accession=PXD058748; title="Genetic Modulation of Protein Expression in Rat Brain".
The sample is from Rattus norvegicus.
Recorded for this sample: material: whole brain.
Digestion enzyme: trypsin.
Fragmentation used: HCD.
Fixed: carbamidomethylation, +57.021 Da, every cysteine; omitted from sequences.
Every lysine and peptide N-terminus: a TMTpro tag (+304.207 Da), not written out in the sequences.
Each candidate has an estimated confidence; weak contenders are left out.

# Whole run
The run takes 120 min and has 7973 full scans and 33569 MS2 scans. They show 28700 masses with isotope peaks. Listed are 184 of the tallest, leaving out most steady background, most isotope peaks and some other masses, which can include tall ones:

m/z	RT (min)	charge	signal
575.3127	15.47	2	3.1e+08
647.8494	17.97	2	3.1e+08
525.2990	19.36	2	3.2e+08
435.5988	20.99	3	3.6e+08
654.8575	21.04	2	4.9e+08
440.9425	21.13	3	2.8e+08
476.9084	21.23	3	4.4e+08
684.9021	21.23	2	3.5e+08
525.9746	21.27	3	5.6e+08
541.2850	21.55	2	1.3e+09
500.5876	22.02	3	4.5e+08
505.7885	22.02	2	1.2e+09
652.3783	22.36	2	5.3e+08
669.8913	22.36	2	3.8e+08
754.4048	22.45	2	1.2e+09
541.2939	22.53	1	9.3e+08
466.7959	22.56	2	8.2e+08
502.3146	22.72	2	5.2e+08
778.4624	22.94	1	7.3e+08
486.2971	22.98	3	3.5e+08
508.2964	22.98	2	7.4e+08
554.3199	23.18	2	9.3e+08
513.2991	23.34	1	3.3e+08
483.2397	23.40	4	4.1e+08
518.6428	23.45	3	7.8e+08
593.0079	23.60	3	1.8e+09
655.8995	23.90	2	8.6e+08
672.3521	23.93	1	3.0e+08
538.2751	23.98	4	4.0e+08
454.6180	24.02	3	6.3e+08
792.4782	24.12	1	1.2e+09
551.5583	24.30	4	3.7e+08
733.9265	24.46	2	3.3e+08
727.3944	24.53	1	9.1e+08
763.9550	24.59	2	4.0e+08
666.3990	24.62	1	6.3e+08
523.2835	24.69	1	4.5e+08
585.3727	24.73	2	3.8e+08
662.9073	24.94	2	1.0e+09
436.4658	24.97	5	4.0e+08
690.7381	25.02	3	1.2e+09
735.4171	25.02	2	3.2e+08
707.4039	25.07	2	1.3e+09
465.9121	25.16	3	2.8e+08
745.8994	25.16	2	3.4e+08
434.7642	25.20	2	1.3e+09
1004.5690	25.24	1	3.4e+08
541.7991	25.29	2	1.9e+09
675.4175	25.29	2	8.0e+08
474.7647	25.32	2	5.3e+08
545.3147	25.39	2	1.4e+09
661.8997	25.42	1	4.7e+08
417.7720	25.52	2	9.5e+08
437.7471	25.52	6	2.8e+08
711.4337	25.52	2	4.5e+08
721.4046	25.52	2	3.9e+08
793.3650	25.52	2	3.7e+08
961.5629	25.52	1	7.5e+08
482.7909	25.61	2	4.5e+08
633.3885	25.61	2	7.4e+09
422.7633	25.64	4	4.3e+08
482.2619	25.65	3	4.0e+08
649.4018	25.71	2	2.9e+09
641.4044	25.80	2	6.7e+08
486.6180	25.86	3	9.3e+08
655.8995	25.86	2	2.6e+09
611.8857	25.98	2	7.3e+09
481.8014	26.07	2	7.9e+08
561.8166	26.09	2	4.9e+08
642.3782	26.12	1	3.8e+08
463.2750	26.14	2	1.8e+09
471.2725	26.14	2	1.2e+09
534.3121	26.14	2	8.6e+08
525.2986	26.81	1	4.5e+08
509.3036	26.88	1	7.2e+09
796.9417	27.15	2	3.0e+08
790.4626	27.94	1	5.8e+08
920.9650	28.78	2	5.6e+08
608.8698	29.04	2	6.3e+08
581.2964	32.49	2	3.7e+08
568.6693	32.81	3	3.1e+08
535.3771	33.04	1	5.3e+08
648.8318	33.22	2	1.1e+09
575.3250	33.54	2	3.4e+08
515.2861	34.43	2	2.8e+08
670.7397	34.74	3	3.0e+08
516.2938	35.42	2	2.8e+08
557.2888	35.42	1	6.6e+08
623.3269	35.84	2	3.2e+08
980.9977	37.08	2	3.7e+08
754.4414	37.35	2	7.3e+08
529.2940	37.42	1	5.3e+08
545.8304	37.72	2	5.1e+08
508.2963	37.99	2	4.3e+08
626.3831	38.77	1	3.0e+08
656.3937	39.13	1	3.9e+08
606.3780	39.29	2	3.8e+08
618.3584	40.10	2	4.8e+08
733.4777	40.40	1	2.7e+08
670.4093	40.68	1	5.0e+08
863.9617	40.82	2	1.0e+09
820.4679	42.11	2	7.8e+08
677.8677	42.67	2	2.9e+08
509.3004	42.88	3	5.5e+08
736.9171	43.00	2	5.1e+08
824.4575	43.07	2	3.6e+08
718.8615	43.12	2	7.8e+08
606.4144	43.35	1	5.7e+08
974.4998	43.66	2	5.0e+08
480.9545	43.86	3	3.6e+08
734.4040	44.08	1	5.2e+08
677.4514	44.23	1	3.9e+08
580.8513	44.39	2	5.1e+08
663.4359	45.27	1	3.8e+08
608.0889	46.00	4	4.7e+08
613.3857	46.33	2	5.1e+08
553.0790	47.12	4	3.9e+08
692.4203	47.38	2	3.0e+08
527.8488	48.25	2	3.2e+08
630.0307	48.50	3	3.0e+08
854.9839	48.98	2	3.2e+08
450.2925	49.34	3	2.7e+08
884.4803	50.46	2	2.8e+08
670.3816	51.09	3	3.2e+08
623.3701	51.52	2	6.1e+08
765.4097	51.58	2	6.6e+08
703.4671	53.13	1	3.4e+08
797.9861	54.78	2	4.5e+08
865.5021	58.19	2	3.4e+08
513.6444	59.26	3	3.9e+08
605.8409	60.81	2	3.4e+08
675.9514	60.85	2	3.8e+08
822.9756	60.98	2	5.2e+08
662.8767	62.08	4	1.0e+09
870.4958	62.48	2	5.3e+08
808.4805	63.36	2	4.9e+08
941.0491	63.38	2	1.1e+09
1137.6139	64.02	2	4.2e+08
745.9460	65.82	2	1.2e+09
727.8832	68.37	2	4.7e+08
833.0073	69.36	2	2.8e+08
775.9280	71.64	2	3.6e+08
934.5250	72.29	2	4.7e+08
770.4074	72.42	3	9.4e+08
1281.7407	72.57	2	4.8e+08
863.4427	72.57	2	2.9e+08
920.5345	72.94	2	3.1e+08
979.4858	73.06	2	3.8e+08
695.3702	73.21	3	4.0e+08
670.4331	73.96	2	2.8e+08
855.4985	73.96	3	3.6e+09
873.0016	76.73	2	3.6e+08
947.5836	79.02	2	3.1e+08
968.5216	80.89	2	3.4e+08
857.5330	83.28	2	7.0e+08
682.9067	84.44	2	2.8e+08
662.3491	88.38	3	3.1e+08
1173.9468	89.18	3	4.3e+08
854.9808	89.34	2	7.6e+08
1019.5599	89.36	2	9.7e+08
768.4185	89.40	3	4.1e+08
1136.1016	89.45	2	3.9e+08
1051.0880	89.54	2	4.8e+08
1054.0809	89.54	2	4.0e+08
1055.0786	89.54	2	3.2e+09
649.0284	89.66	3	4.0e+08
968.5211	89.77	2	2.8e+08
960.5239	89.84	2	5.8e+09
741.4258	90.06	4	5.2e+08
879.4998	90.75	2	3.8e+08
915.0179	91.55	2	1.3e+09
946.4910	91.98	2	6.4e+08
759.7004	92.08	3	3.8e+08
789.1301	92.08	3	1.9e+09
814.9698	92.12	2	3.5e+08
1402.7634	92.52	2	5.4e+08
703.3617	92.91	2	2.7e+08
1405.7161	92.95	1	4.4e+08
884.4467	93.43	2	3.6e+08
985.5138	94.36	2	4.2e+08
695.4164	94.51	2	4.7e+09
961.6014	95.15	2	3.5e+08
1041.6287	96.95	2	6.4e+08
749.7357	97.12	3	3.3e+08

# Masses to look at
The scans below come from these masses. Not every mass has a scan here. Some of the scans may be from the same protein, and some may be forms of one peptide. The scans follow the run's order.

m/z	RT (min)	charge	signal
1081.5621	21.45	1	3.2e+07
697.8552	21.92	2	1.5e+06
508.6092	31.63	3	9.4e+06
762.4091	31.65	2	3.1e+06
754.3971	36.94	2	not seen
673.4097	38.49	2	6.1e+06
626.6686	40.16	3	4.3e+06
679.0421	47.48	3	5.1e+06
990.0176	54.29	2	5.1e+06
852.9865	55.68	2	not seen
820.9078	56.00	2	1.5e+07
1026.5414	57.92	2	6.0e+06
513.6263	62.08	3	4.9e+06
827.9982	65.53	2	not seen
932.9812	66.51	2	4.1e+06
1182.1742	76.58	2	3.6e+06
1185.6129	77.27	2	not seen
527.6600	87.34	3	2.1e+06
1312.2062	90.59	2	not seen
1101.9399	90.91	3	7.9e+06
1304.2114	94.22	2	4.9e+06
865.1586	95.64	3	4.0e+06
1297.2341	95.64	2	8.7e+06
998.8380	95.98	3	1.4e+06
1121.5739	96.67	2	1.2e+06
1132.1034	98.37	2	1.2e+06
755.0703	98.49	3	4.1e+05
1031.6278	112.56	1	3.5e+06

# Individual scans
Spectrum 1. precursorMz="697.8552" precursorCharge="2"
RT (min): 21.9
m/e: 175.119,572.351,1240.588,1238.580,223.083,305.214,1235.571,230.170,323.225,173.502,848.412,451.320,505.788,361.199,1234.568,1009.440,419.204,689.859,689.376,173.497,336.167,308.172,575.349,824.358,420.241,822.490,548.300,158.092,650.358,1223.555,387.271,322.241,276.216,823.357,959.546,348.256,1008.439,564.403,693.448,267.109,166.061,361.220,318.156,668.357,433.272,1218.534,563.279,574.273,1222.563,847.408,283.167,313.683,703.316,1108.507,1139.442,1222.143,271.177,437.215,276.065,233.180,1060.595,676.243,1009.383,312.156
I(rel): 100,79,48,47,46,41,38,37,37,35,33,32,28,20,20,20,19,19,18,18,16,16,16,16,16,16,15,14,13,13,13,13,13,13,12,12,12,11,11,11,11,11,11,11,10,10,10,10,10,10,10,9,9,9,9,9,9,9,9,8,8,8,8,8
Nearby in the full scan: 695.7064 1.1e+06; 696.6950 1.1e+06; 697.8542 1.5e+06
Annotation: y1-17 at 158.092, y1 at 175.119, y2-17 at 271.177, cleaved tag at 305.214, y3 at 387.271, b1 at 433.272, b2 at 548.300, y5 at 572.351, b4 at 823.357, y7 at 847.408, b6 at 1008.439
Putative peptide: QDCDANVLR
Certainty: 95%

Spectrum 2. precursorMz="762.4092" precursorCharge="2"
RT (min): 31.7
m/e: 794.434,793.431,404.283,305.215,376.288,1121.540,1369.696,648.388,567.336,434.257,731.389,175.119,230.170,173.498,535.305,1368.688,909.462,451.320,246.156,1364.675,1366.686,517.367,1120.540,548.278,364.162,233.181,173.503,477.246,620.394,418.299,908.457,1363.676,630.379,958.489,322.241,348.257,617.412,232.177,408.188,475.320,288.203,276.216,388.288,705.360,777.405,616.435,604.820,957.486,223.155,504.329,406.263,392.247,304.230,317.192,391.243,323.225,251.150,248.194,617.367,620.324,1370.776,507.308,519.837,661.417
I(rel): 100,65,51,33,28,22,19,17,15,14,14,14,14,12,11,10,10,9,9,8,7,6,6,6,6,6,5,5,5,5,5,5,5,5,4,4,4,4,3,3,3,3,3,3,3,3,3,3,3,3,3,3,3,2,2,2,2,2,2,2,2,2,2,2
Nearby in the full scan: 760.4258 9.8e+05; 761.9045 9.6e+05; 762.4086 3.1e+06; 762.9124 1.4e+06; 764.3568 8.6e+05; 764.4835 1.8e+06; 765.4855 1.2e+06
Annotation: y1 at 175.119, y2 at 246.156, cleaved tag at 305.215, y3 at 317.192, PEH internal at 364.162, a1 at 376.288, b1 at 404.283, PEHL internal at 477.246, y5 at 567.336, b4 at 731.389, y7 at 793.431, y8 at 908.457, b6 at 957.486, y10 at 1120.540
Putative peptide: VPDDPEHLAAR
Certainty: 99%

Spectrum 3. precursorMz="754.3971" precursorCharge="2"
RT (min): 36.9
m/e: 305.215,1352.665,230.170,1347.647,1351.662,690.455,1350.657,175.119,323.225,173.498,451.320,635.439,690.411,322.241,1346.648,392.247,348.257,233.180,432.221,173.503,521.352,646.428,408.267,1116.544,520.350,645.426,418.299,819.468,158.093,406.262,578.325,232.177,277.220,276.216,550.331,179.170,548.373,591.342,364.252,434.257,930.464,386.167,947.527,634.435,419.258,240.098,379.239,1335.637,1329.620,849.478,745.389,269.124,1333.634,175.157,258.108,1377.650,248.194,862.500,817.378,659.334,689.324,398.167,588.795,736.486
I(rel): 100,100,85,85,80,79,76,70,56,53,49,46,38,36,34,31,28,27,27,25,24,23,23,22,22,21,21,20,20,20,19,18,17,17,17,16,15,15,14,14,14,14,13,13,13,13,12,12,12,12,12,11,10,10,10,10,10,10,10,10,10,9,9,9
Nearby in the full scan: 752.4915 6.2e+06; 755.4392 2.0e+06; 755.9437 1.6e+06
Annotation: y1-17 at 158.093, y1 at 175.119, cleaved tag at 305.215, a1 at 364.252, b1 at 392.247, y3 at 432.221, a2 at 550.331, b2 at 578.325, y5 at 689.324, precursor-18(2+) at 745.389, y6 at 817.378, b4 at 819.468, y7 at 930.464, b5 at 947.527, y8 at 1116.544
Putative peptide: SWLQQEQER
Certainty: 99%

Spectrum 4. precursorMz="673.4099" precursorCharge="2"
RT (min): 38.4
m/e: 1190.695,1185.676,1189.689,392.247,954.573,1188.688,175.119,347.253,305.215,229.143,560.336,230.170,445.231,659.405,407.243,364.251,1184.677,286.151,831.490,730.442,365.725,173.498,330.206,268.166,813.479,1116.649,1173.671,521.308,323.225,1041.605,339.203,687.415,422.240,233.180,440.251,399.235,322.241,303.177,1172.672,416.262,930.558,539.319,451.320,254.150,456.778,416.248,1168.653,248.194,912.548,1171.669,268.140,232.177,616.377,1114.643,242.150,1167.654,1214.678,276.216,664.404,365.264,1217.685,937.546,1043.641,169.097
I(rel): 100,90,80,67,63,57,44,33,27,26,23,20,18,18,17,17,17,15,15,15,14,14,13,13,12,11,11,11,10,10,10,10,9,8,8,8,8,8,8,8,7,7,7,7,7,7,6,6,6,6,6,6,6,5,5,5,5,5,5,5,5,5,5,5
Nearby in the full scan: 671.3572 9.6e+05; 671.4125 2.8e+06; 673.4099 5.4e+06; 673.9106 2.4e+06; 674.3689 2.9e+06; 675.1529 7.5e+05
Annotation: y1 at 175.119, AVA internal at 242.150, PAV internal at 268.166, y2-17 at 286.151, y2 at 303.177, cleaved tag at 305.215, PAVA internal at 339.203, a1 at 364.251, b1 at 392.247, y3-17 at 399.235, y3 at 416.262, PAVAT internal at 440.251, PAVATV internal at 539.319, b3 at 560.336, y5 at 616.377, b4 at 659.405, precursor-18(2+) at 664.404, y6 at 687.415, b5 at 730.442, b6-18 at 813.479, b6 at 831.490, b7-18 at 912.548, b7 at 930.558, y9-17 at 937.546, y9 at 954.573, b8 at 1043.641
Putative peptide: SPAVATVIQR
Certainty: 99%

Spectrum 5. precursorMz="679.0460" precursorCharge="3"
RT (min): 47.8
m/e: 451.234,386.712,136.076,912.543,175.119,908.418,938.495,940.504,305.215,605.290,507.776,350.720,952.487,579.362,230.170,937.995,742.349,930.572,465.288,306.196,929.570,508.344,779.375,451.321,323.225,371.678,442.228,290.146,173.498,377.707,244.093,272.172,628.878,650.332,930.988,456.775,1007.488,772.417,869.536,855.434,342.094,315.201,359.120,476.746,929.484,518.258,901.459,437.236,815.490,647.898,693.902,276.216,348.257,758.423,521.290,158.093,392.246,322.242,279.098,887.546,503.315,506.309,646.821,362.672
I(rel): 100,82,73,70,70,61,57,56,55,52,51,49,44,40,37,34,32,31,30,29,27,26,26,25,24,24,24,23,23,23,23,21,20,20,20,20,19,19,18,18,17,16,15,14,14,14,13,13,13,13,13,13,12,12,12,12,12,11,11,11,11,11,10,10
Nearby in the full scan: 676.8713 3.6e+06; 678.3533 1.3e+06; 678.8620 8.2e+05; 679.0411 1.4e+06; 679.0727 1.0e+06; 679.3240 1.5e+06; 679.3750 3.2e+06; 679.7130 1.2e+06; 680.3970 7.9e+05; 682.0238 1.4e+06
Annotation: y1-17 at 158.093, y1 at 175.119, y2 at 272.172, cleaved tag at 305.215, b1 at 392.246, y8-17(2+) at 456.775, y8(2+) at 465.288, y9-17(2+) at 506.309, b2 at 521.290, y5 at 579.362, y11(2+) at 628.878, b3 at 650.332, b4 at 779.375, y7-17 at 815.490, b5 at 908.418, y8-17 at 912.543, y8 at 929.570, y8 13C at 930.572, b6 at 1007.488
Putative peptide: SEEEEVVPPRPPLPR
Certainty: 99%

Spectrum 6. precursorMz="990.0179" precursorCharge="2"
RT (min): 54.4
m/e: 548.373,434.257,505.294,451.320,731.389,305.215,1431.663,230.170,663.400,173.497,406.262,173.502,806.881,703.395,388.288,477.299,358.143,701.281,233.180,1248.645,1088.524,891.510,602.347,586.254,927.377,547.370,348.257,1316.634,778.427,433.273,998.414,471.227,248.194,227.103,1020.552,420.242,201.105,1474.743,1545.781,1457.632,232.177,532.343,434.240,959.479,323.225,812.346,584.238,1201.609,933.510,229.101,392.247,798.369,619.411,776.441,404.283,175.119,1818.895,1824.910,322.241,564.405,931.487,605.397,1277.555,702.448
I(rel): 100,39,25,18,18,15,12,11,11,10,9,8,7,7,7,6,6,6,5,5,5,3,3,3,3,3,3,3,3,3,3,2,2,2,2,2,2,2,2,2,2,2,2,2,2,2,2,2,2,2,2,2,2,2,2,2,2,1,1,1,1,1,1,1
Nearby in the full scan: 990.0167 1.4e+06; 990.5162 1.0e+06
Annotation: PM-28 internal at 201.105, PE internal at 227.103, PM internal at 229.101, cleaved tag at 305.215, EPM internal at 358.143, a1 at 406.262, b1 at 434.257, y1 at 451.320, PMEL internal at 471.227, a2 at 477.299, b2 at 505.294, y2 at 548.373, PEPME internal at 584.238, PMELD internal at 586.254, b3 at 602.347, y3 at 663.400, PMELDD internal at 701.281, a4 at 703.395, b4 at 731.389, y4 at 778.427, y5 at 891.510, a6 at 931.487, b6 at 959.479, y6 at 1020.552, b7 at 1088.524, b8 at 1201.609, y8 at 1248.645, b9 at 1316.634, b10 at 1431.663, y10 at 1474.743, y11 at 1545.781
Putative peptide: EAPEPMELDDPK
Certainty: 99%

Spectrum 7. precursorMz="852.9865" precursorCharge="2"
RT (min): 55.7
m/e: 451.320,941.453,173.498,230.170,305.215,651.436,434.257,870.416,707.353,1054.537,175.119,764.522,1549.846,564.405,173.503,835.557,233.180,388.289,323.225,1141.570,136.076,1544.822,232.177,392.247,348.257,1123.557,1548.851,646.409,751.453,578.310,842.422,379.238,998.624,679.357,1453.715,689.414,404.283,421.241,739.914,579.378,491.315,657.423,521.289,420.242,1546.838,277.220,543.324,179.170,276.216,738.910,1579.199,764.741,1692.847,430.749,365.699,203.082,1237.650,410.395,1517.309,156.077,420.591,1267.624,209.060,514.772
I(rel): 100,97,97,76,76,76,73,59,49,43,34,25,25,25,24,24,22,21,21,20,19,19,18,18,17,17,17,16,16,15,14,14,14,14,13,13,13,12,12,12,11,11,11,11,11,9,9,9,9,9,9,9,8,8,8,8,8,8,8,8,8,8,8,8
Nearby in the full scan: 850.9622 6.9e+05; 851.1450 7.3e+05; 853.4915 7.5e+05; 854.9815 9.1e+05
Annotation: imm Y at 136.076, cleaved tag at 305.215, b1 at 434.257, y1 at 451.320, b2 at 521.289, y2 at 564.405, b3 at 578.310, y3 at 651.436, a4 at 679.357, b4 at 707.353, y4 at 764.522, y5 at 835.557, a5 at 842.422, b5 at 870.416, b6 at 941.453, y6 at 998.624, b7 at 1054.537, b8-18 at 1123.557, b8 at 1141.570
Putative peptide: ESGEYAISIK
Certainty: 99%

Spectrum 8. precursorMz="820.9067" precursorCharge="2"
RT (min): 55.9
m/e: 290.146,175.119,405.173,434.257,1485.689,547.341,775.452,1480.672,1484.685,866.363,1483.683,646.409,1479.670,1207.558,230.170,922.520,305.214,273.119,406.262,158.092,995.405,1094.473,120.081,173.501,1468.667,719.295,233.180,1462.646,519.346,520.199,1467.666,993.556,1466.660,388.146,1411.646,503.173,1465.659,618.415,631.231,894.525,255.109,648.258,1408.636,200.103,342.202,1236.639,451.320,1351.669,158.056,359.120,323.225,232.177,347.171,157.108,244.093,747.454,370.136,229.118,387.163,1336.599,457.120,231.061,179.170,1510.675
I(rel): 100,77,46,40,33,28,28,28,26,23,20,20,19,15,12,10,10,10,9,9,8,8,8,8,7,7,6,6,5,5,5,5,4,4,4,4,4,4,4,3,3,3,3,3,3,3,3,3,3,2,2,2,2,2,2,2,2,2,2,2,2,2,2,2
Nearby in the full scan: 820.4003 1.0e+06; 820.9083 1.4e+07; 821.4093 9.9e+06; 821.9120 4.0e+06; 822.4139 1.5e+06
Annotation: imm F at 120.081, y1-18 at 157.108, y1-17 at 158.092, y1 at 175.119, AQ internal at 200.103, VE internal at 229.118, DD internal at 231.061, QD internal at 244.093, y2-17 at 273.119, y2 at 290.146, cleaved tag at 305.214, LVE internal at 342.202, FAQ internal at 347.171, QDD internal at 359.120, y3-18 at 387.163, y3-17 at 388.146, y3 at 405.173, a1 at 406.262, b1 at 434.257, y4-17 at 503.173, a2 at 519.346, y4 at 520.199, b2 at 547.341, a3 at 618.415, y5-17 at 631.231, b3 at 646.409, y5 at 648.258, y6 at 719.295, a4 at 747.454, b4 at 775.452, y7 at 866.363, a5 at 894.525, b5 at 922.520, b6 at 993.556, y8 at 995.405, y9 at 1094.473, y10 at 1207.558, b8 at 1236.639, b9 at 1351.669
Putative peptide: ELVEFAQDDDR
Certainty: 99%

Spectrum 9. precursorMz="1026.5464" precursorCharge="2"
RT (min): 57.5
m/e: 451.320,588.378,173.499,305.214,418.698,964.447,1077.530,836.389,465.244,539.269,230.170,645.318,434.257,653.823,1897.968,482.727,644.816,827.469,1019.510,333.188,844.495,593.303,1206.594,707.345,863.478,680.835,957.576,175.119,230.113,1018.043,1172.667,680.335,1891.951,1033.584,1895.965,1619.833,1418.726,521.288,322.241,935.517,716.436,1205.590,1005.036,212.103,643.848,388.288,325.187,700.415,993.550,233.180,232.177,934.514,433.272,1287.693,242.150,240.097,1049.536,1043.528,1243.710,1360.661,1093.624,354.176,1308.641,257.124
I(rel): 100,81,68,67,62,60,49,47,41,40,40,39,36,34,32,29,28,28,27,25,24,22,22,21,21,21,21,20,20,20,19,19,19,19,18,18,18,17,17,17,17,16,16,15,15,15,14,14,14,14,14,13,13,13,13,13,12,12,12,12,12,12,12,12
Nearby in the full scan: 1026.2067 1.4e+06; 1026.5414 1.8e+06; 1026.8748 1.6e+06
Annotation: y1 at 175.119, cleaved tag at 305.214, y3 at 333.188, b1 at 434.257, b2 at 521.288, b5 at 863.478, b6 at 934.514, precursor-17(2+) at 1018.043, y10 at 1019.510, b7 at 1033.584, y14 at 1418.726
Putative peptide: ESLTQAVGLSTQAEGTR
Certainty: 90%
Another precursor seems to contribute: CQNEQLQTAVTQQASQIQQHK, charge 3, m/z 1026.21; its peaks: y1 at 451.320, y2 at 588.378, b2 at 593.303, b3 at 707.345, y3 at 716.436, b4 at 836.389, y4 at 844.495, y5 at 957.576, b5 at 964.447, b6 at 1077.530, y7 at 1172.667, b7 at 1205.590, y8 at 1243.710

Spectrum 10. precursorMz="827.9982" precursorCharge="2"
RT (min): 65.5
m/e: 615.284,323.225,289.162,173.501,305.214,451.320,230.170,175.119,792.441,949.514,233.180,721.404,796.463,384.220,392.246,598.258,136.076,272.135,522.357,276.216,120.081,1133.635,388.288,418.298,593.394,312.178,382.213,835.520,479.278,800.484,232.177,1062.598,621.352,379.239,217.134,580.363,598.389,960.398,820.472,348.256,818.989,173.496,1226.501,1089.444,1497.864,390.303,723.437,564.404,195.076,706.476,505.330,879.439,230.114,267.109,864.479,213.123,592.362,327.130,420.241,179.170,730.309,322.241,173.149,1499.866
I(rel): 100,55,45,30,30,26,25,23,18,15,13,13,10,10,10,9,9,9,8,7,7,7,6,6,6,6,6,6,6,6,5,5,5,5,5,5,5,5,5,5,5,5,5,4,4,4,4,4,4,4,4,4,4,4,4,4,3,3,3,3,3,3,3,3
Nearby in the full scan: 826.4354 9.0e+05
Annotation: cleaved tag at 305.214, b1 at 392.246, y1 at 451.320, b2 at 479.278, y2-17 at 505.330, y2 at 522.357, b3 at 592.362, y3 at 593.394, y4 at 706.476, b4 at 721.404, precursor-18(2+) at 818.989, b5 at 820.472, y5 at 835.520, b6 at 949.514, b7 at 1062.598, b8 at 1133.635
Putative peptide: SSLEVELAAK
Certainty: 99%

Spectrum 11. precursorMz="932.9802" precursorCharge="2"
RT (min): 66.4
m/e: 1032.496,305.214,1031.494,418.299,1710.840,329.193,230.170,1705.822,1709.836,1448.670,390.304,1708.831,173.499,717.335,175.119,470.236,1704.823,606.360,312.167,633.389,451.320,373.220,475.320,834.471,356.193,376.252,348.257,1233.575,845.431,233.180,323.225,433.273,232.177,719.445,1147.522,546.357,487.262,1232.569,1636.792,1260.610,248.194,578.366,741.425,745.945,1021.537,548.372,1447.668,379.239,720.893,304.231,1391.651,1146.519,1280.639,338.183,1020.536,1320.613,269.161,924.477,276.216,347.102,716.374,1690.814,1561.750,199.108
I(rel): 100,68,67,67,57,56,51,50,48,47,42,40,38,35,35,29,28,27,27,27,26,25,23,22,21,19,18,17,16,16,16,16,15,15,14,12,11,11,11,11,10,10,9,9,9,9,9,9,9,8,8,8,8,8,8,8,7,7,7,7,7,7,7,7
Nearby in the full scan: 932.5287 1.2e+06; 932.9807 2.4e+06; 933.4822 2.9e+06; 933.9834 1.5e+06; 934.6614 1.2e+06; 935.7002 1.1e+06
Annotation: y1 at 175.119, cleaved tag at 305.214, GEC internal at 347.102, y3-17 at 356.193, y3 at 373.220, a1 at 390.304, b1 at 418.299, y4-17 at 470.236, b2 at 475.320, y4 at 487.262, a3 at 578.366, b3 at 606.360, b4 at 719.445, b5 at 834.471, y7 at 845.431, precursor-17(2+) at 924.477, b7 at 1020.536, b7 13C at 1021.537, y9 at 1031.494, y10 at 1146.519, y13 at 1447.668
Putative peptide: IGMIDGECVVNPTR
Certainty: 99%

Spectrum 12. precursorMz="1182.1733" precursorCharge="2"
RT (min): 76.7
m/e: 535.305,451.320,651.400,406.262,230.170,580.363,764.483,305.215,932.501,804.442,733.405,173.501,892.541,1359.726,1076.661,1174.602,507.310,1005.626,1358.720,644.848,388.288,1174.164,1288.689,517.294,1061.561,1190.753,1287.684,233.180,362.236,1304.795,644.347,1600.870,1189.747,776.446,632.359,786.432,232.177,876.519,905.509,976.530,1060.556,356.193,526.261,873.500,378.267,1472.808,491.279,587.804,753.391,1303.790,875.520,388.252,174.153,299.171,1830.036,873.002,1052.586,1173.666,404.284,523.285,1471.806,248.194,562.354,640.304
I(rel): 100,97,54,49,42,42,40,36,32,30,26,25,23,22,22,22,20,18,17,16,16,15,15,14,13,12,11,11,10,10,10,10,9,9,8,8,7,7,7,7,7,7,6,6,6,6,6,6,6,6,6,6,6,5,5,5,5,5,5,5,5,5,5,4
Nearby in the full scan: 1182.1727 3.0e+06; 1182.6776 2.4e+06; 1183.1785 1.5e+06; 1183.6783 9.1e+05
Annotation: NLA internal at 299.171, cleaved tag at 305.215, QNL internal at 356.193, a1 at 378.267, b1 at 406.262, y1 at 451.320, a2 at 507.310, b2-18 at 517.294, PTAQQ internal at 526.261, b2 at 535.305, y2-18 at 562.354, y2 at 580.363, b3 at 632.359, PTAQQN internal at 640.304, y3 at 651.400, b4 at 733.405, y4 at 764.483, a5 at 776.446, b5-18 at 786.432, b5 at 804.442, y5-17 at 875.520, y5 at 892.541, b6 at 932.501, y6 at 1005.626, b7 at 1060.556, y7 at 1076.661, precursor-17(2+) at 1173.666, b8 at 1174.602, y8 at 1189.747, y8 13C at 1190.753, b9 at 1287.684, b9 13C at 1288.689, y9 at 1303.790, b10 at 1358.720, b10 13C at 1359.726, b11 at 1471.806, b11 13C at 1472.808
Putative peptide: TEPTAQQNLALQLAEK
Certainty: 99%

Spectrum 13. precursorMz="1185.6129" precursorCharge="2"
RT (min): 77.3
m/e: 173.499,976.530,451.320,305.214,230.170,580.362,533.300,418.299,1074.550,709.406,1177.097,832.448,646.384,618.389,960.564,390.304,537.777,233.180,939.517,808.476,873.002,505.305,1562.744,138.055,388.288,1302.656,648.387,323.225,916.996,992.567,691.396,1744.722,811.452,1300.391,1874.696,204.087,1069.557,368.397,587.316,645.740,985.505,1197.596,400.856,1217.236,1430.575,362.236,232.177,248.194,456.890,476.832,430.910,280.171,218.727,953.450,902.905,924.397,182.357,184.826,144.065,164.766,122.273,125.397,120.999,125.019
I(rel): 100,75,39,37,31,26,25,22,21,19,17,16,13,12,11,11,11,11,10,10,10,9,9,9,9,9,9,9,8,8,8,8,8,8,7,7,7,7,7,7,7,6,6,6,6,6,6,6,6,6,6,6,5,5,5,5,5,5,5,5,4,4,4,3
Annotation: cleaved tag at 305.214, b1 at 362.236, y1 at 451.320, a3 at 505.305, b3 at 533.300, y2 at 580.362, a4 at 618.389, b4 at 646.384, y3-18 at 691.396, y3 at 709.406, y4 at 808.476, b6 at 832.448, y5 at 939.517, b8 at 1074.550, precursor-17(2+) at 1177.097, y7 at 1197.596, b10 at 1302.656, b12 at 1562.744
Putative peptide: GGNLGENQVEEMVEEK
Certainty: 99%

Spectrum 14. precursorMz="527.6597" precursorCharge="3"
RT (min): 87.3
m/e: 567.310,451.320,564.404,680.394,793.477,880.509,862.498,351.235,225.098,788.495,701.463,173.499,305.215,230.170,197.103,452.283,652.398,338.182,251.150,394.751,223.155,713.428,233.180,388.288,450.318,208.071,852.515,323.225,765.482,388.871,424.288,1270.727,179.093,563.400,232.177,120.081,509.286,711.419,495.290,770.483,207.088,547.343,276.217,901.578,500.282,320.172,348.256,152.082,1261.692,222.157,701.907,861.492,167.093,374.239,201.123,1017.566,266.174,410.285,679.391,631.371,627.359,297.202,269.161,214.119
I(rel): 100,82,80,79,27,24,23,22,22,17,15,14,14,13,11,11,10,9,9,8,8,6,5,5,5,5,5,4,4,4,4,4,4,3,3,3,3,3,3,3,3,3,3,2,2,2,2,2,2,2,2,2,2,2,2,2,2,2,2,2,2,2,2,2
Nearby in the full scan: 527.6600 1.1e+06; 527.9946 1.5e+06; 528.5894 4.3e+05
Annotation: imm F at 120.081, SH-28 internal at 197.103, IS internal at 201.123, SH-18 internal at 207.088, HL-28 internal at 223.155, SH internal at 225.098, HL internal at 251.150, cleaved tag at 305.215, ISH-18 internal at 320.172, ISH internal at 338.182, y3(2+) at 351.235, y4(2+) at 394.751, a1 at 424.288, y1 at 451.320, b1 at 452.283, b6-18(2+) at 500.282, b6(2+) at 509.286, y2 at 564.404, b2 at 567.310, a3 at 652.398, b3 at 680.394, y3 at 701.463, a4 at 765.482, y4-18 at 770.483, y4 at 788.495, b4 at 793.477, a5 at 852.515, b5-18 at 862.498, b5 at 880.509, y5 at 901.578, b6 at 1017.566
Putative peptide: FDLISHLK
Certainty: 99%

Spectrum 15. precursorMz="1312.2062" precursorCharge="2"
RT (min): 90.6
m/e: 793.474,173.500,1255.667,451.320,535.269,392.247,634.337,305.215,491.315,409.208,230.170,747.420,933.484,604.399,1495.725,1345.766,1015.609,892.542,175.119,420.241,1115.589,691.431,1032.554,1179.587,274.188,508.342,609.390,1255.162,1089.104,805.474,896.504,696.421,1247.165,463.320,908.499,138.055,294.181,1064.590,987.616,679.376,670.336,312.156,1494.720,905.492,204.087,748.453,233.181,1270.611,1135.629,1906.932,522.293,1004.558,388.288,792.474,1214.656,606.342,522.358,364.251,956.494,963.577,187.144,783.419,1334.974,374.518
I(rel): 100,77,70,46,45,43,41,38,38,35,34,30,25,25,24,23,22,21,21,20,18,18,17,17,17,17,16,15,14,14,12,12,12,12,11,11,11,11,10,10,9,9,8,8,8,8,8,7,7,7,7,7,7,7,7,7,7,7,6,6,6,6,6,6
Annotation: cleaved tag at 305.215, VDP internal at 312.156, a1 at 392.247, b1 at 420.241, y1 at 451.320, y2-17 at 491.315, y2 at 508.342, b2 at 535.269, a3 at 606.342, y3 at 609.390, b3 at 634.337, y4 at 696.421, b4 at 747.420, y5 at 793.474, a6 at 905.492, y6 at 908.499, b6 at 933.484, a7 at 1004.558, b7 at 1032.554, y8 at 1064.590, b8-64 at 1115.589, y9 at 1135.629, b8 at 1179.587, b9-64 at 1214.656, y11 at 1345.766
Putative peptide: DDVIGEVM(ox)VPLAGVDPSTGK
Certainty: 99%

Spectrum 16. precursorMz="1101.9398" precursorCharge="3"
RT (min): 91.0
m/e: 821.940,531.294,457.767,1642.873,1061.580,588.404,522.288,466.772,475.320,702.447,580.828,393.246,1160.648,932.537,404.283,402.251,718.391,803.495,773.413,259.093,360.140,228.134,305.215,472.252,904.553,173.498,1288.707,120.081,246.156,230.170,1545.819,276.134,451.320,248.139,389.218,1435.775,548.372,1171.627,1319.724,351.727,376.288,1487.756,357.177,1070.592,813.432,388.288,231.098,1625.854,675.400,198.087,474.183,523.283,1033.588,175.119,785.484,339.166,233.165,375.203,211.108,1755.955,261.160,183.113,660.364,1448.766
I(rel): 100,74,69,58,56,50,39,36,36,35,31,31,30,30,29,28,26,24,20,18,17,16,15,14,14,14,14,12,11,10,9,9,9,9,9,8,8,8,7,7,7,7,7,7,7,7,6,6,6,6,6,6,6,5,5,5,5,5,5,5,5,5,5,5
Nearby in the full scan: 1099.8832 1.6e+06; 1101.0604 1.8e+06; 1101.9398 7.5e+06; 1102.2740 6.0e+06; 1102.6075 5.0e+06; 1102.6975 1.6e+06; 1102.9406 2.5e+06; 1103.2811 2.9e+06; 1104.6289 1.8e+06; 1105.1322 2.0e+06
Annotation: imm F at 120.081, y1 at 175.119, IN internal at 228.134, TE internal at 231.098, FL-28 internal at 233.165, y2 at 246.156, QF-28 internal at 248.139, EE internal at 259.093, FL internal at 261.160, QF internal at 276.134, cleaved tag at 305.215, EVQ-18 internal at 339.166, EVQ internal at 357.177, TEE internal at 360.140, y3 at 375.203, a1 at 376.288, QFL internal at 389.218, b1 at 404.283, y4 at 472.252, NTEE internal at 474.183, b2 at 475.320, b3 at 588.404, y9(2+) at 660.364, b4 at 702.447, y11(2+) at 773.413, b5-18 at 785.484, b5 at 803.495, y12-17(2+) at 813.432, y12(2+) at 821.940, y5 at 904.553, b6 at 932.537, y6 at 1033.588, b7 at 1061.580, b8 at 1160.648, b9 at 1288.707, y9 at 1319.724, b10 at 1435.775, y10 at 1448.766, y11 at 1545.819, y12-17 at 1625.854, y12 at 1642.873, y13 at 1755.955
Putative peptide: VAINTEEVQFLIPPESQAEKPEAR
Certainty: 99%

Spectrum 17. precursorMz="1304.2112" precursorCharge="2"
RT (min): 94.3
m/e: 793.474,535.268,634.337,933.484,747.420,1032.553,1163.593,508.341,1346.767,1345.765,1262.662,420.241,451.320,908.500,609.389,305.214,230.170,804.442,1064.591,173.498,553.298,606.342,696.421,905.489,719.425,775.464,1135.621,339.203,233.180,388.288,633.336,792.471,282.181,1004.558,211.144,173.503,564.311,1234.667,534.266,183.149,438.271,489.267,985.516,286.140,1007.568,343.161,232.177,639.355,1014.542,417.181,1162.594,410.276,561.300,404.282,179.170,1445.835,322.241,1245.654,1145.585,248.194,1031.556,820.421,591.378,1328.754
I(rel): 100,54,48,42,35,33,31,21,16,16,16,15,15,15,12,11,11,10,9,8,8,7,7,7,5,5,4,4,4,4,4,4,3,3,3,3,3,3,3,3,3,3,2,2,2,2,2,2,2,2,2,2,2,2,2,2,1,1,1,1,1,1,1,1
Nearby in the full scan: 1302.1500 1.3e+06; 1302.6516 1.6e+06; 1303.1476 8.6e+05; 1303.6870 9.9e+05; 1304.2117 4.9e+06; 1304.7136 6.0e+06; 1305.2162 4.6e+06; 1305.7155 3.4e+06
Compared with scan 15, this peptide measures about 15.99 Da lighter. The peaks in common include scan 15's y2, y3, y4, y5, y6, y8, y9 and y11. Moved by the same mass: scan 15's b8 to 1163.593.
Annotation: PL-28 internal at 183.149, PL internal at 211.144, PLA internal at 282.181, GEV internal at 286.140, cleaved tag at 305.214, PLAG internal at 339.203, AGVD internal at 343.161, GEVM internal at 417.181, b1 at 420.241, PLAGV internal at 438.271, y1 at 451.320, y2 at 508.341, b2 at 535.268, PLAGVD internal at 553.298, y3-18 at 591.378, a3 at 606.342, y3 at 609.389, b3 at 634.337, y4 at 696.421, a4 at 719.425, b4 at 747.420, y5-18 at 775.464, y5 at 793.474, b5 at 804.442, a6 at 905.489, y6 at 908.500, b6 at 933.484, a7 at 1004.558, y7 at 1007.568, b7-18 at 1014.542, b7 at 1032.553, y8 at 1064.591, y9 at 1135.621, b8-18 at 1145.585, b8 at 1163.593, a9 at 1234.667, b9 at 1262.662, y11 at 1345.765, y11 13C at 1346.767
Putative peptide: DDVIGEVMVPLAGVDPSTGK
Certainty: 99%

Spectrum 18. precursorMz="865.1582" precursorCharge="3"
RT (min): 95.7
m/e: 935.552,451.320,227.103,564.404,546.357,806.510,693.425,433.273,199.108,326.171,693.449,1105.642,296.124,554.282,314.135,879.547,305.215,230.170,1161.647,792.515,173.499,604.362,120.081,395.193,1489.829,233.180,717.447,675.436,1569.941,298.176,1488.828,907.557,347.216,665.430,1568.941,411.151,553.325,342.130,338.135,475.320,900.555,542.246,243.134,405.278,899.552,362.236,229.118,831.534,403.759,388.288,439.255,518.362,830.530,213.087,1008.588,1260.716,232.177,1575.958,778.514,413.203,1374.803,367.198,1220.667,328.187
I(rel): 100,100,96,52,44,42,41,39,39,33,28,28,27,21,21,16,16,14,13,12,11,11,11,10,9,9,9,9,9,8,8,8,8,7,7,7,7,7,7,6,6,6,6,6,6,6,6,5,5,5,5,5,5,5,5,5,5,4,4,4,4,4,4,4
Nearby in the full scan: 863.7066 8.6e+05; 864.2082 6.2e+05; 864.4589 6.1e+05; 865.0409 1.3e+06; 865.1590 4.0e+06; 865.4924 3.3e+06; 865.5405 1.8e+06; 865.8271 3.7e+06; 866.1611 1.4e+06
Annotation: imm F at 120.081, EP-28 internal at 199.108, DP internal at 213.087, EP internal at 227.103, EV internal at 229.118, LE internal at 243.134, PES-18 internal at 296.124, cleaved tag at 305.215, PES internal at 314.135, PEV internal at 326.171, VLD internal at 328.187, DPE internal at 342.130, a1 at 405.278, PESV internal at 413.203, b1 at 433.273, PEVL internal at 439.255, y1 at 451.320, a2 at 518.362, PESVE internal at 542.246, b2 at 546.357, y7(2+) at 553.325, PEVLD internal at 554.282, y2 at 564.404, a3 at 665.430, y3-18 at 675.436, b3 at 693.425, y3 at 693.449, a4 at 778.514, y4 at 792.515, b4 at 806.510, y5 at 879.547, a5 at 907.557, b5 at 935.552, y6 at 1008.588, y7 at 1105.642, b7 at 1161.647, y8 at 1220.667, b8 at 1260.716, b10 at 1488.828, b10 13C at 1489.829
Putative peptide: QLFLEPEVLDPESVELK
Certainty: 99%

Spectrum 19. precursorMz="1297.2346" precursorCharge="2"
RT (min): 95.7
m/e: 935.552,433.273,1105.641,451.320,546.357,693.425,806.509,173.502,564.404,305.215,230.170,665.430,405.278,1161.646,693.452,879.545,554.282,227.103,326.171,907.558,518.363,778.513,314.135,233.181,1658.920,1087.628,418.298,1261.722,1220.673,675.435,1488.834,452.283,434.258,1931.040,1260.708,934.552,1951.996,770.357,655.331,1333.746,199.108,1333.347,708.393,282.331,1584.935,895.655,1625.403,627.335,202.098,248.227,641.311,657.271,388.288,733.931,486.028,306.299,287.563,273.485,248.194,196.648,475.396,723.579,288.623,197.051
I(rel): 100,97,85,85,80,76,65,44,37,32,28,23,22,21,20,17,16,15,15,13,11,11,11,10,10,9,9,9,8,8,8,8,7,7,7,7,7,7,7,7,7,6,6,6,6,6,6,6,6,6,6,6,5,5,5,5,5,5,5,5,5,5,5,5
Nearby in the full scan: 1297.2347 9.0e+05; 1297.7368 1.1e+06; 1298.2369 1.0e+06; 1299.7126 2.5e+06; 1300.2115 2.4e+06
The same neutral mass as scan 18, at another charge and at about the same time. Recurring here: that scan's b8, b10, y1, y2, y3, y5, y7 and y8.
Annotation: EP-28 internal at 199.108, EP internal at 227.103, cleaved tag at 305.215, PES internal at 314.135, PEV internal at 326.171, a1 at 405.278, b1 at 433.273, y1 at 451.320, a2 at 518.363, b2 at 546.357, PEVLD internal at 554.282, y2 at 564.404, PESVEL internal at 655.331, a3 at 665.430, y3-18 at 675.435, b3 at 693.425, y3 at 693.452, a4 at 778.513, b4 at 806.509, y5 at 879.545, a5 at 907.558, b5 at 935.552, y7-18 at 1087.628, y7 at 1105.641, b7 at 1161.646, y8 at 1220.673, b8 at 1260.708, b8 13C at 1261.722, y9 at 1333.746, b10 at 1488.834, y12 at 1658.920
Putative peptide: QLFLEPEVLDPESVELK
Certainty: 99%

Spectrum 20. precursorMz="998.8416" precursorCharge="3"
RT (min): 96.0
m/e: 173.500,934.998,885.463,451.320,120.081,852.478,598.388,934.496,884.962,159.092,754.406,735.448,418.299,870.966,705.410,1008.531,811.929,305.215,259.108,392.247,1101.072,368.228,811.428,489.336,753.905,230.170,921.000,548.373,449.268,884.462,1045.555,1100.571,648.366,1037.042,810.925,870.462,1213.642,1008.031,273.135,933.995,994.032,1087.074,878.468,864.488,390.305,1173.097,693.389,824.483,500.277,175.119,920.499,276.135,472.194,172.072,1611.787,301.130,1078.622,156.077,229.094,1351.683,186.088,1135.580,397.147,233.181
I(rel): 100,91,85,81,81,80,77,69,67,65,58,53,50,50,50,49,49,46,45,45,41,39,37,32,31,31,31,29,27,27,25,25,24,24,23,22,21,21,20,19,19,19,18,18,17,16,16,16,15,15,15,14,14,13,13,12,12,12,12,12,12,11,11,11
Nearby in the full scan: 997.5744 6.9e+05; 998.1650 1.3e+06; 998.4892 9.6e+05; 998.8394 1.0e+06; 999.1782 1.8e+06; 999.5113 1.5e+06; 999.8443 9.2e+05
Annotation: imm F at 120.081, cleaved tag at 305.215, y3(2+) at 368.228, a1 at 390.305, b1 at 418.299, y1 at 451.320, b2 at 489.336, a3 at 548.373, y2 at 598.388, b4 at 705.410, y3 at 735.448, a5 at 824.483, b5 at 852.478, y4 at 864.488, y6 at 1078.622, b8 at 1213.642, y11 at 1611.787
Putative peptide: LASEFFVDGLDSDESTLEHFK
Certainty: 99%

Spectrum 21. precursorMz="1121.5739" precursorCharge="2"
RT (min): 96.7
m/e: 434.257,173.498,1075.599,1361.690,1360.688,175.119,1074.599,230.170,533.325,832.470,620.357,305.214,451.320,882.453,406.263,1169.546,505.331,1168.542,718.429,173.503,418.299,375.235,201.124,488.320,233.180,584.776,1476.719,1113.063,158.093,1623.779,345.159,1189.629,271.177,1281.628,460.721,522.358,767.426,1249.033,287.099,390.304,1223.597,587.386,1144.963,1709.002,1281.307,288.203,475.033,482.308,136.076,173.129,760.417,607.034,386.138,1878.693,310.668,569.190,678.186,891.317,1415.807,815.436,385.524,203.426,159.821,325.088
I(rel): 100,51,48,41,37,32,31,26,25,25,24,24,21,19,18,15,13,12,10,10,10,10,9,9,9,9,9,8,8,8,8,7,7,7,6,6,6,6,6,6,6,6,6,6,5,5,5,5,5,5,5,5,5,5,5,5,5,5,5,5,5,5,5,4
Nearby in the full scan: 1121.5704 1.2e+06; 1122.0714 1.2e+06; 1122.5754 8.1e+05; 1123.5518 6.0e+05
Annotation: y1-17 at 158.093, LS-28 internal at 173.129, y1 at 175.119, LS internal at 201.124, y2-17 at 271.177, DGN internal at 287.099, y2 at 288.203, cleaved tag at 305.214, NMV internal at 345.159, y3 at 375.235, a1 at 406.263, b1 at 434.257, y4 at 488.320, a2 at 505.331, b2 at 533.325, y5 at 587.386, b3 at 620.357, y6 at 718.429, b4 at 767.426, y7 at 832.470, b5 at 882.453, y9 at 1074.599, precursor-17(2+) at 1113.063, b8 at 1168.542, b8 13C at 1169.546, y10 at 1189.629, b9 at 1281.628, y12 at 1360.688, y12 13C at 1361.690
Putative peptide: EVSFDGNDLENMVLSLR
Certainty: 99%

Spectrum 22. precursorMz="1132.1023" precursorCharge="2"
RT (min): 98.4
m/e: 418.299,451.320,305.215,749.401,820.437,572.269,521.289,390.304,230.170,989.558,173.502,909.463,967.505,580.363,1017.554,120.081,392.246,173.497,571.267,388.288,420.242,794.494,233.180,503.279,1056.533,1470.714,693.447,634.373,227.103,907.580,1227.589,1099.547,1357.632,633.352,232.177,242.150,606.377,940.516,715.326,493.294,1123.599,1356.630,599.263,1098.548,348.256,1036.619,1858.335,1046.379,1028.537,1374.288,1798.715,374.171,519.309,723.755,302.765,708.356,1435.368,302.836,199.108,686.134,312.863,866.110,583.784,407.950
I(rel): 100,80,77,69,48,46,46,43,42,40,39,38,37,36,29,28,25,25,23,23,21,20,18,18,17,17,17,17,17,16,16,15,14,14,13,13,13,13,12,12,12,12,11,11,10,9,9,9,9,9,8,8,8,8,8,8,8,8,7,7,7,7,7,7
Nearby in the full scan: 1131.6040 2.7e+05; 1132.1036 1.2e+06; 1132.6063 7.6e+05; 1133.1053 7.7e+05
Annotation: imm F at 120.081, cleaved tag at 305.215, b1 at 392.246, y1 at 451.320, a2 at 493.294, b2-18 at 503.279, b2 at 521.289, y2 at 580.363, a3 at 606.377, b3 at 634.373, y3 at 693.447, b4 at 749.401, y4 at 794.494, b5 at 820.437, y5 at 907.580, b6 at 967.505, y6 at 1036.619, b7 at 1098.548, precursor-17(2+) at 1123.599, b8 at 1227.589, b9 at 1356.630, b9 13C at 1357.632
Putative peptide: SELDAFMEELTLEK
Certainty: 99%

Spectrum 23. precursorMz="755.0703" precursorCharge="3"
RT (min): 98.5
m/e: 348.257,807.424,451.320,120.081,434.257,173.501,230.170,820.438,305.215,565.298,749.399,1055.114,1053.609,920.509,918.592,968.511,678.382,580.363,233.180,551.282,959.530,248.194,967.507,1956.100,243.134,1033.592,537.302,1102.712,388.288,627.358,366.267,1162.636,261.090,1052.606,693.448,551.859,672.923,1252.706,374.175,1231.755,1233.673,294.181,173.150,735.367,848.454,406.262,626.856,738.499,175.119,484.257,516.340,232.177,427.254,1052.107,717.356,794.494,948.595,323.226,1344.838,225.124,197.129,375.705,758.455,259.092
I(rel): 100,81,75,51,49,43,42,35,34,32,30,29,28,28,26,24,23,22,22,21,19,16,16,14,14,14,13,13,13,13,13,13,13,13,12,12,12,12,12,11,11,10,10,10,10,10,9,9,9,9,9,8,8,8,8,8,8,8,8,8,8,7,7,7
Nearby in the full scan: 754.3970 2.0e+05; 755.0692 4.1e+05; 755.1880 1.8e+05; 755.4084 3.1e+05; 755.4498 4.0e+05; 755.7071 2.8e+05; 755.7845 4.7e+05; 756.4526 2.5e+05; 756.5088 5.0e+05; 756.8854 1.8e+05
Same neutral mass as scan 22, in a different charge state and at about the same time. Shared peaks include that scan's b4, b5, b6, y1, y2, y3 and y4.
Annotation: imm F at 120.081, cleaved tag at 305.215, y1 at 451.320, y2 at 580.363, y3 at 693.448, b4 at 749.399, y4 at 794.494, b5 at 820.438, b6 at 967.507
Putative peptide: SELDAFMEELTLEK
Certainty: 98%

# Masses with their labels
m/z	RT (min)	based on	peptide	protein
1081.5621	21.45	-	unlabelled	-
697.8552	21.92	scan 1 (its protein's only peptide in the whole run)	QDCDANVLR	Mdm1 (rests on one peptide)
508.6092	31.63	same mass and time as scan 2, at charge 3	VPDDPEHLAAR	Cryl1
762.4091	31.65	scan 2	VPDDPEHLAAR	Cryl1
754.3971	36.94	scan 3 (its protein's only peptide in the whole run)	SWLQQEQER	Fam81a (rests on one peptide)
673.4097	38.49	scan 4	SPAVATVIQR	Eif4g3
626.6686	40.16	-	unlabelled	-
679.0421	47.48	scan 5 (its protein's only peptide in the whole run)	SEEEEVVPPRPPLPR	Plekha5 (rests on one peptide)
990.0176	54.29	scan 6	EAPEPMELDDPK	Stat1
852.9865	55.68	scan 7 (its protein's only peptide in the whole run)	ESGEYAISIK	Vav3 (rests on one peptide)
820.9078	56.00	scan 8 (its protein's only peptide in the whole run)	ELVEFAQDDDR	Clint1 (rests on one peptide)
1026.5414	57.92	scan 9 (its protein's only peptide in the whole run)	ESLTQAVGLSTQAEGTR	Nup188 (rests on one peptide)
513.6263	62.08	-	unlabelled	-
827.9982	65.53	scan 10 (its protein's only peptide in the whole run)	SSLEVELAAK	Cux1 (rests on one peptide)
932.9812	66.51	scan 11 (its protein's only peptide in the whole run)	IGMIDGECVVNPTR	Pnpt1 (rests on one peptide)
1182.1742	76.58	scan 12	TEPTAQQNLALQLAEK	Eif3c
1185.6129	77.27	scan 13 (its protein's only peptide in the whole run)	GGNLGENQVEEMVEEK	Cald1 (rests on one peptide)
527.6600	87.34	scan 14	FDLISHLK	Zfp483
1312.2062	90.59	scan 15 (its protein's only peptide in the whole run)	DDVIGEVM(ox)VPLAGVDPSTGK	Syt11 (rests on one peptide)
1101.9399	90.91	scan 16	VAINTEEVQFLIPPESQAEKPEAR	Ccdc32
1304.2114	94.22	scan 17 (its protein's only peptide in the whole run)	DDVIGEVMVPLAGVDPSTGK	Syt11 (rests on one peptide)
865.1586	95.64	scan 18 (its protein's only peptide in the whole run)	QLFLEPEVLDPESVELK	Fen1 (rests on one peptide)
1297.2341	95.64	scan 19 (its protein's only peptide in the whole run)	QLFLEPEVLDPESVELK	Fen1 (rests on one peptide)
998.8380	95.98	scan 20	LASEFFVDGLDSDESTLEHFK	Ccdc32
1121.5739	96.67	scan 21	EVSFDGNDLENMVLSLR	Hectd4
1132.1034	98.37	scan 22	SELDAFMEELTLEK	Zfp483
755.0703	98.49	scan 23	SELDAFMEELTLEK	Zfp483
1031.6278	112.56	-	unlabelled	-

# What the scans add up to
- Scans 14, 22 and 23: 2 peptides of Zinc finger protein 483 (Zfp483, A6KDV6). These scans cover residues 222-229 and 258-271 of its 733 residues.
- Scans 16 and 20: 2 peptides of Coiled-coil domain-containing protein 32 (Ccdc32, Q561K4). These scans cover residues 120-140 and 148-171 of its 179 residues.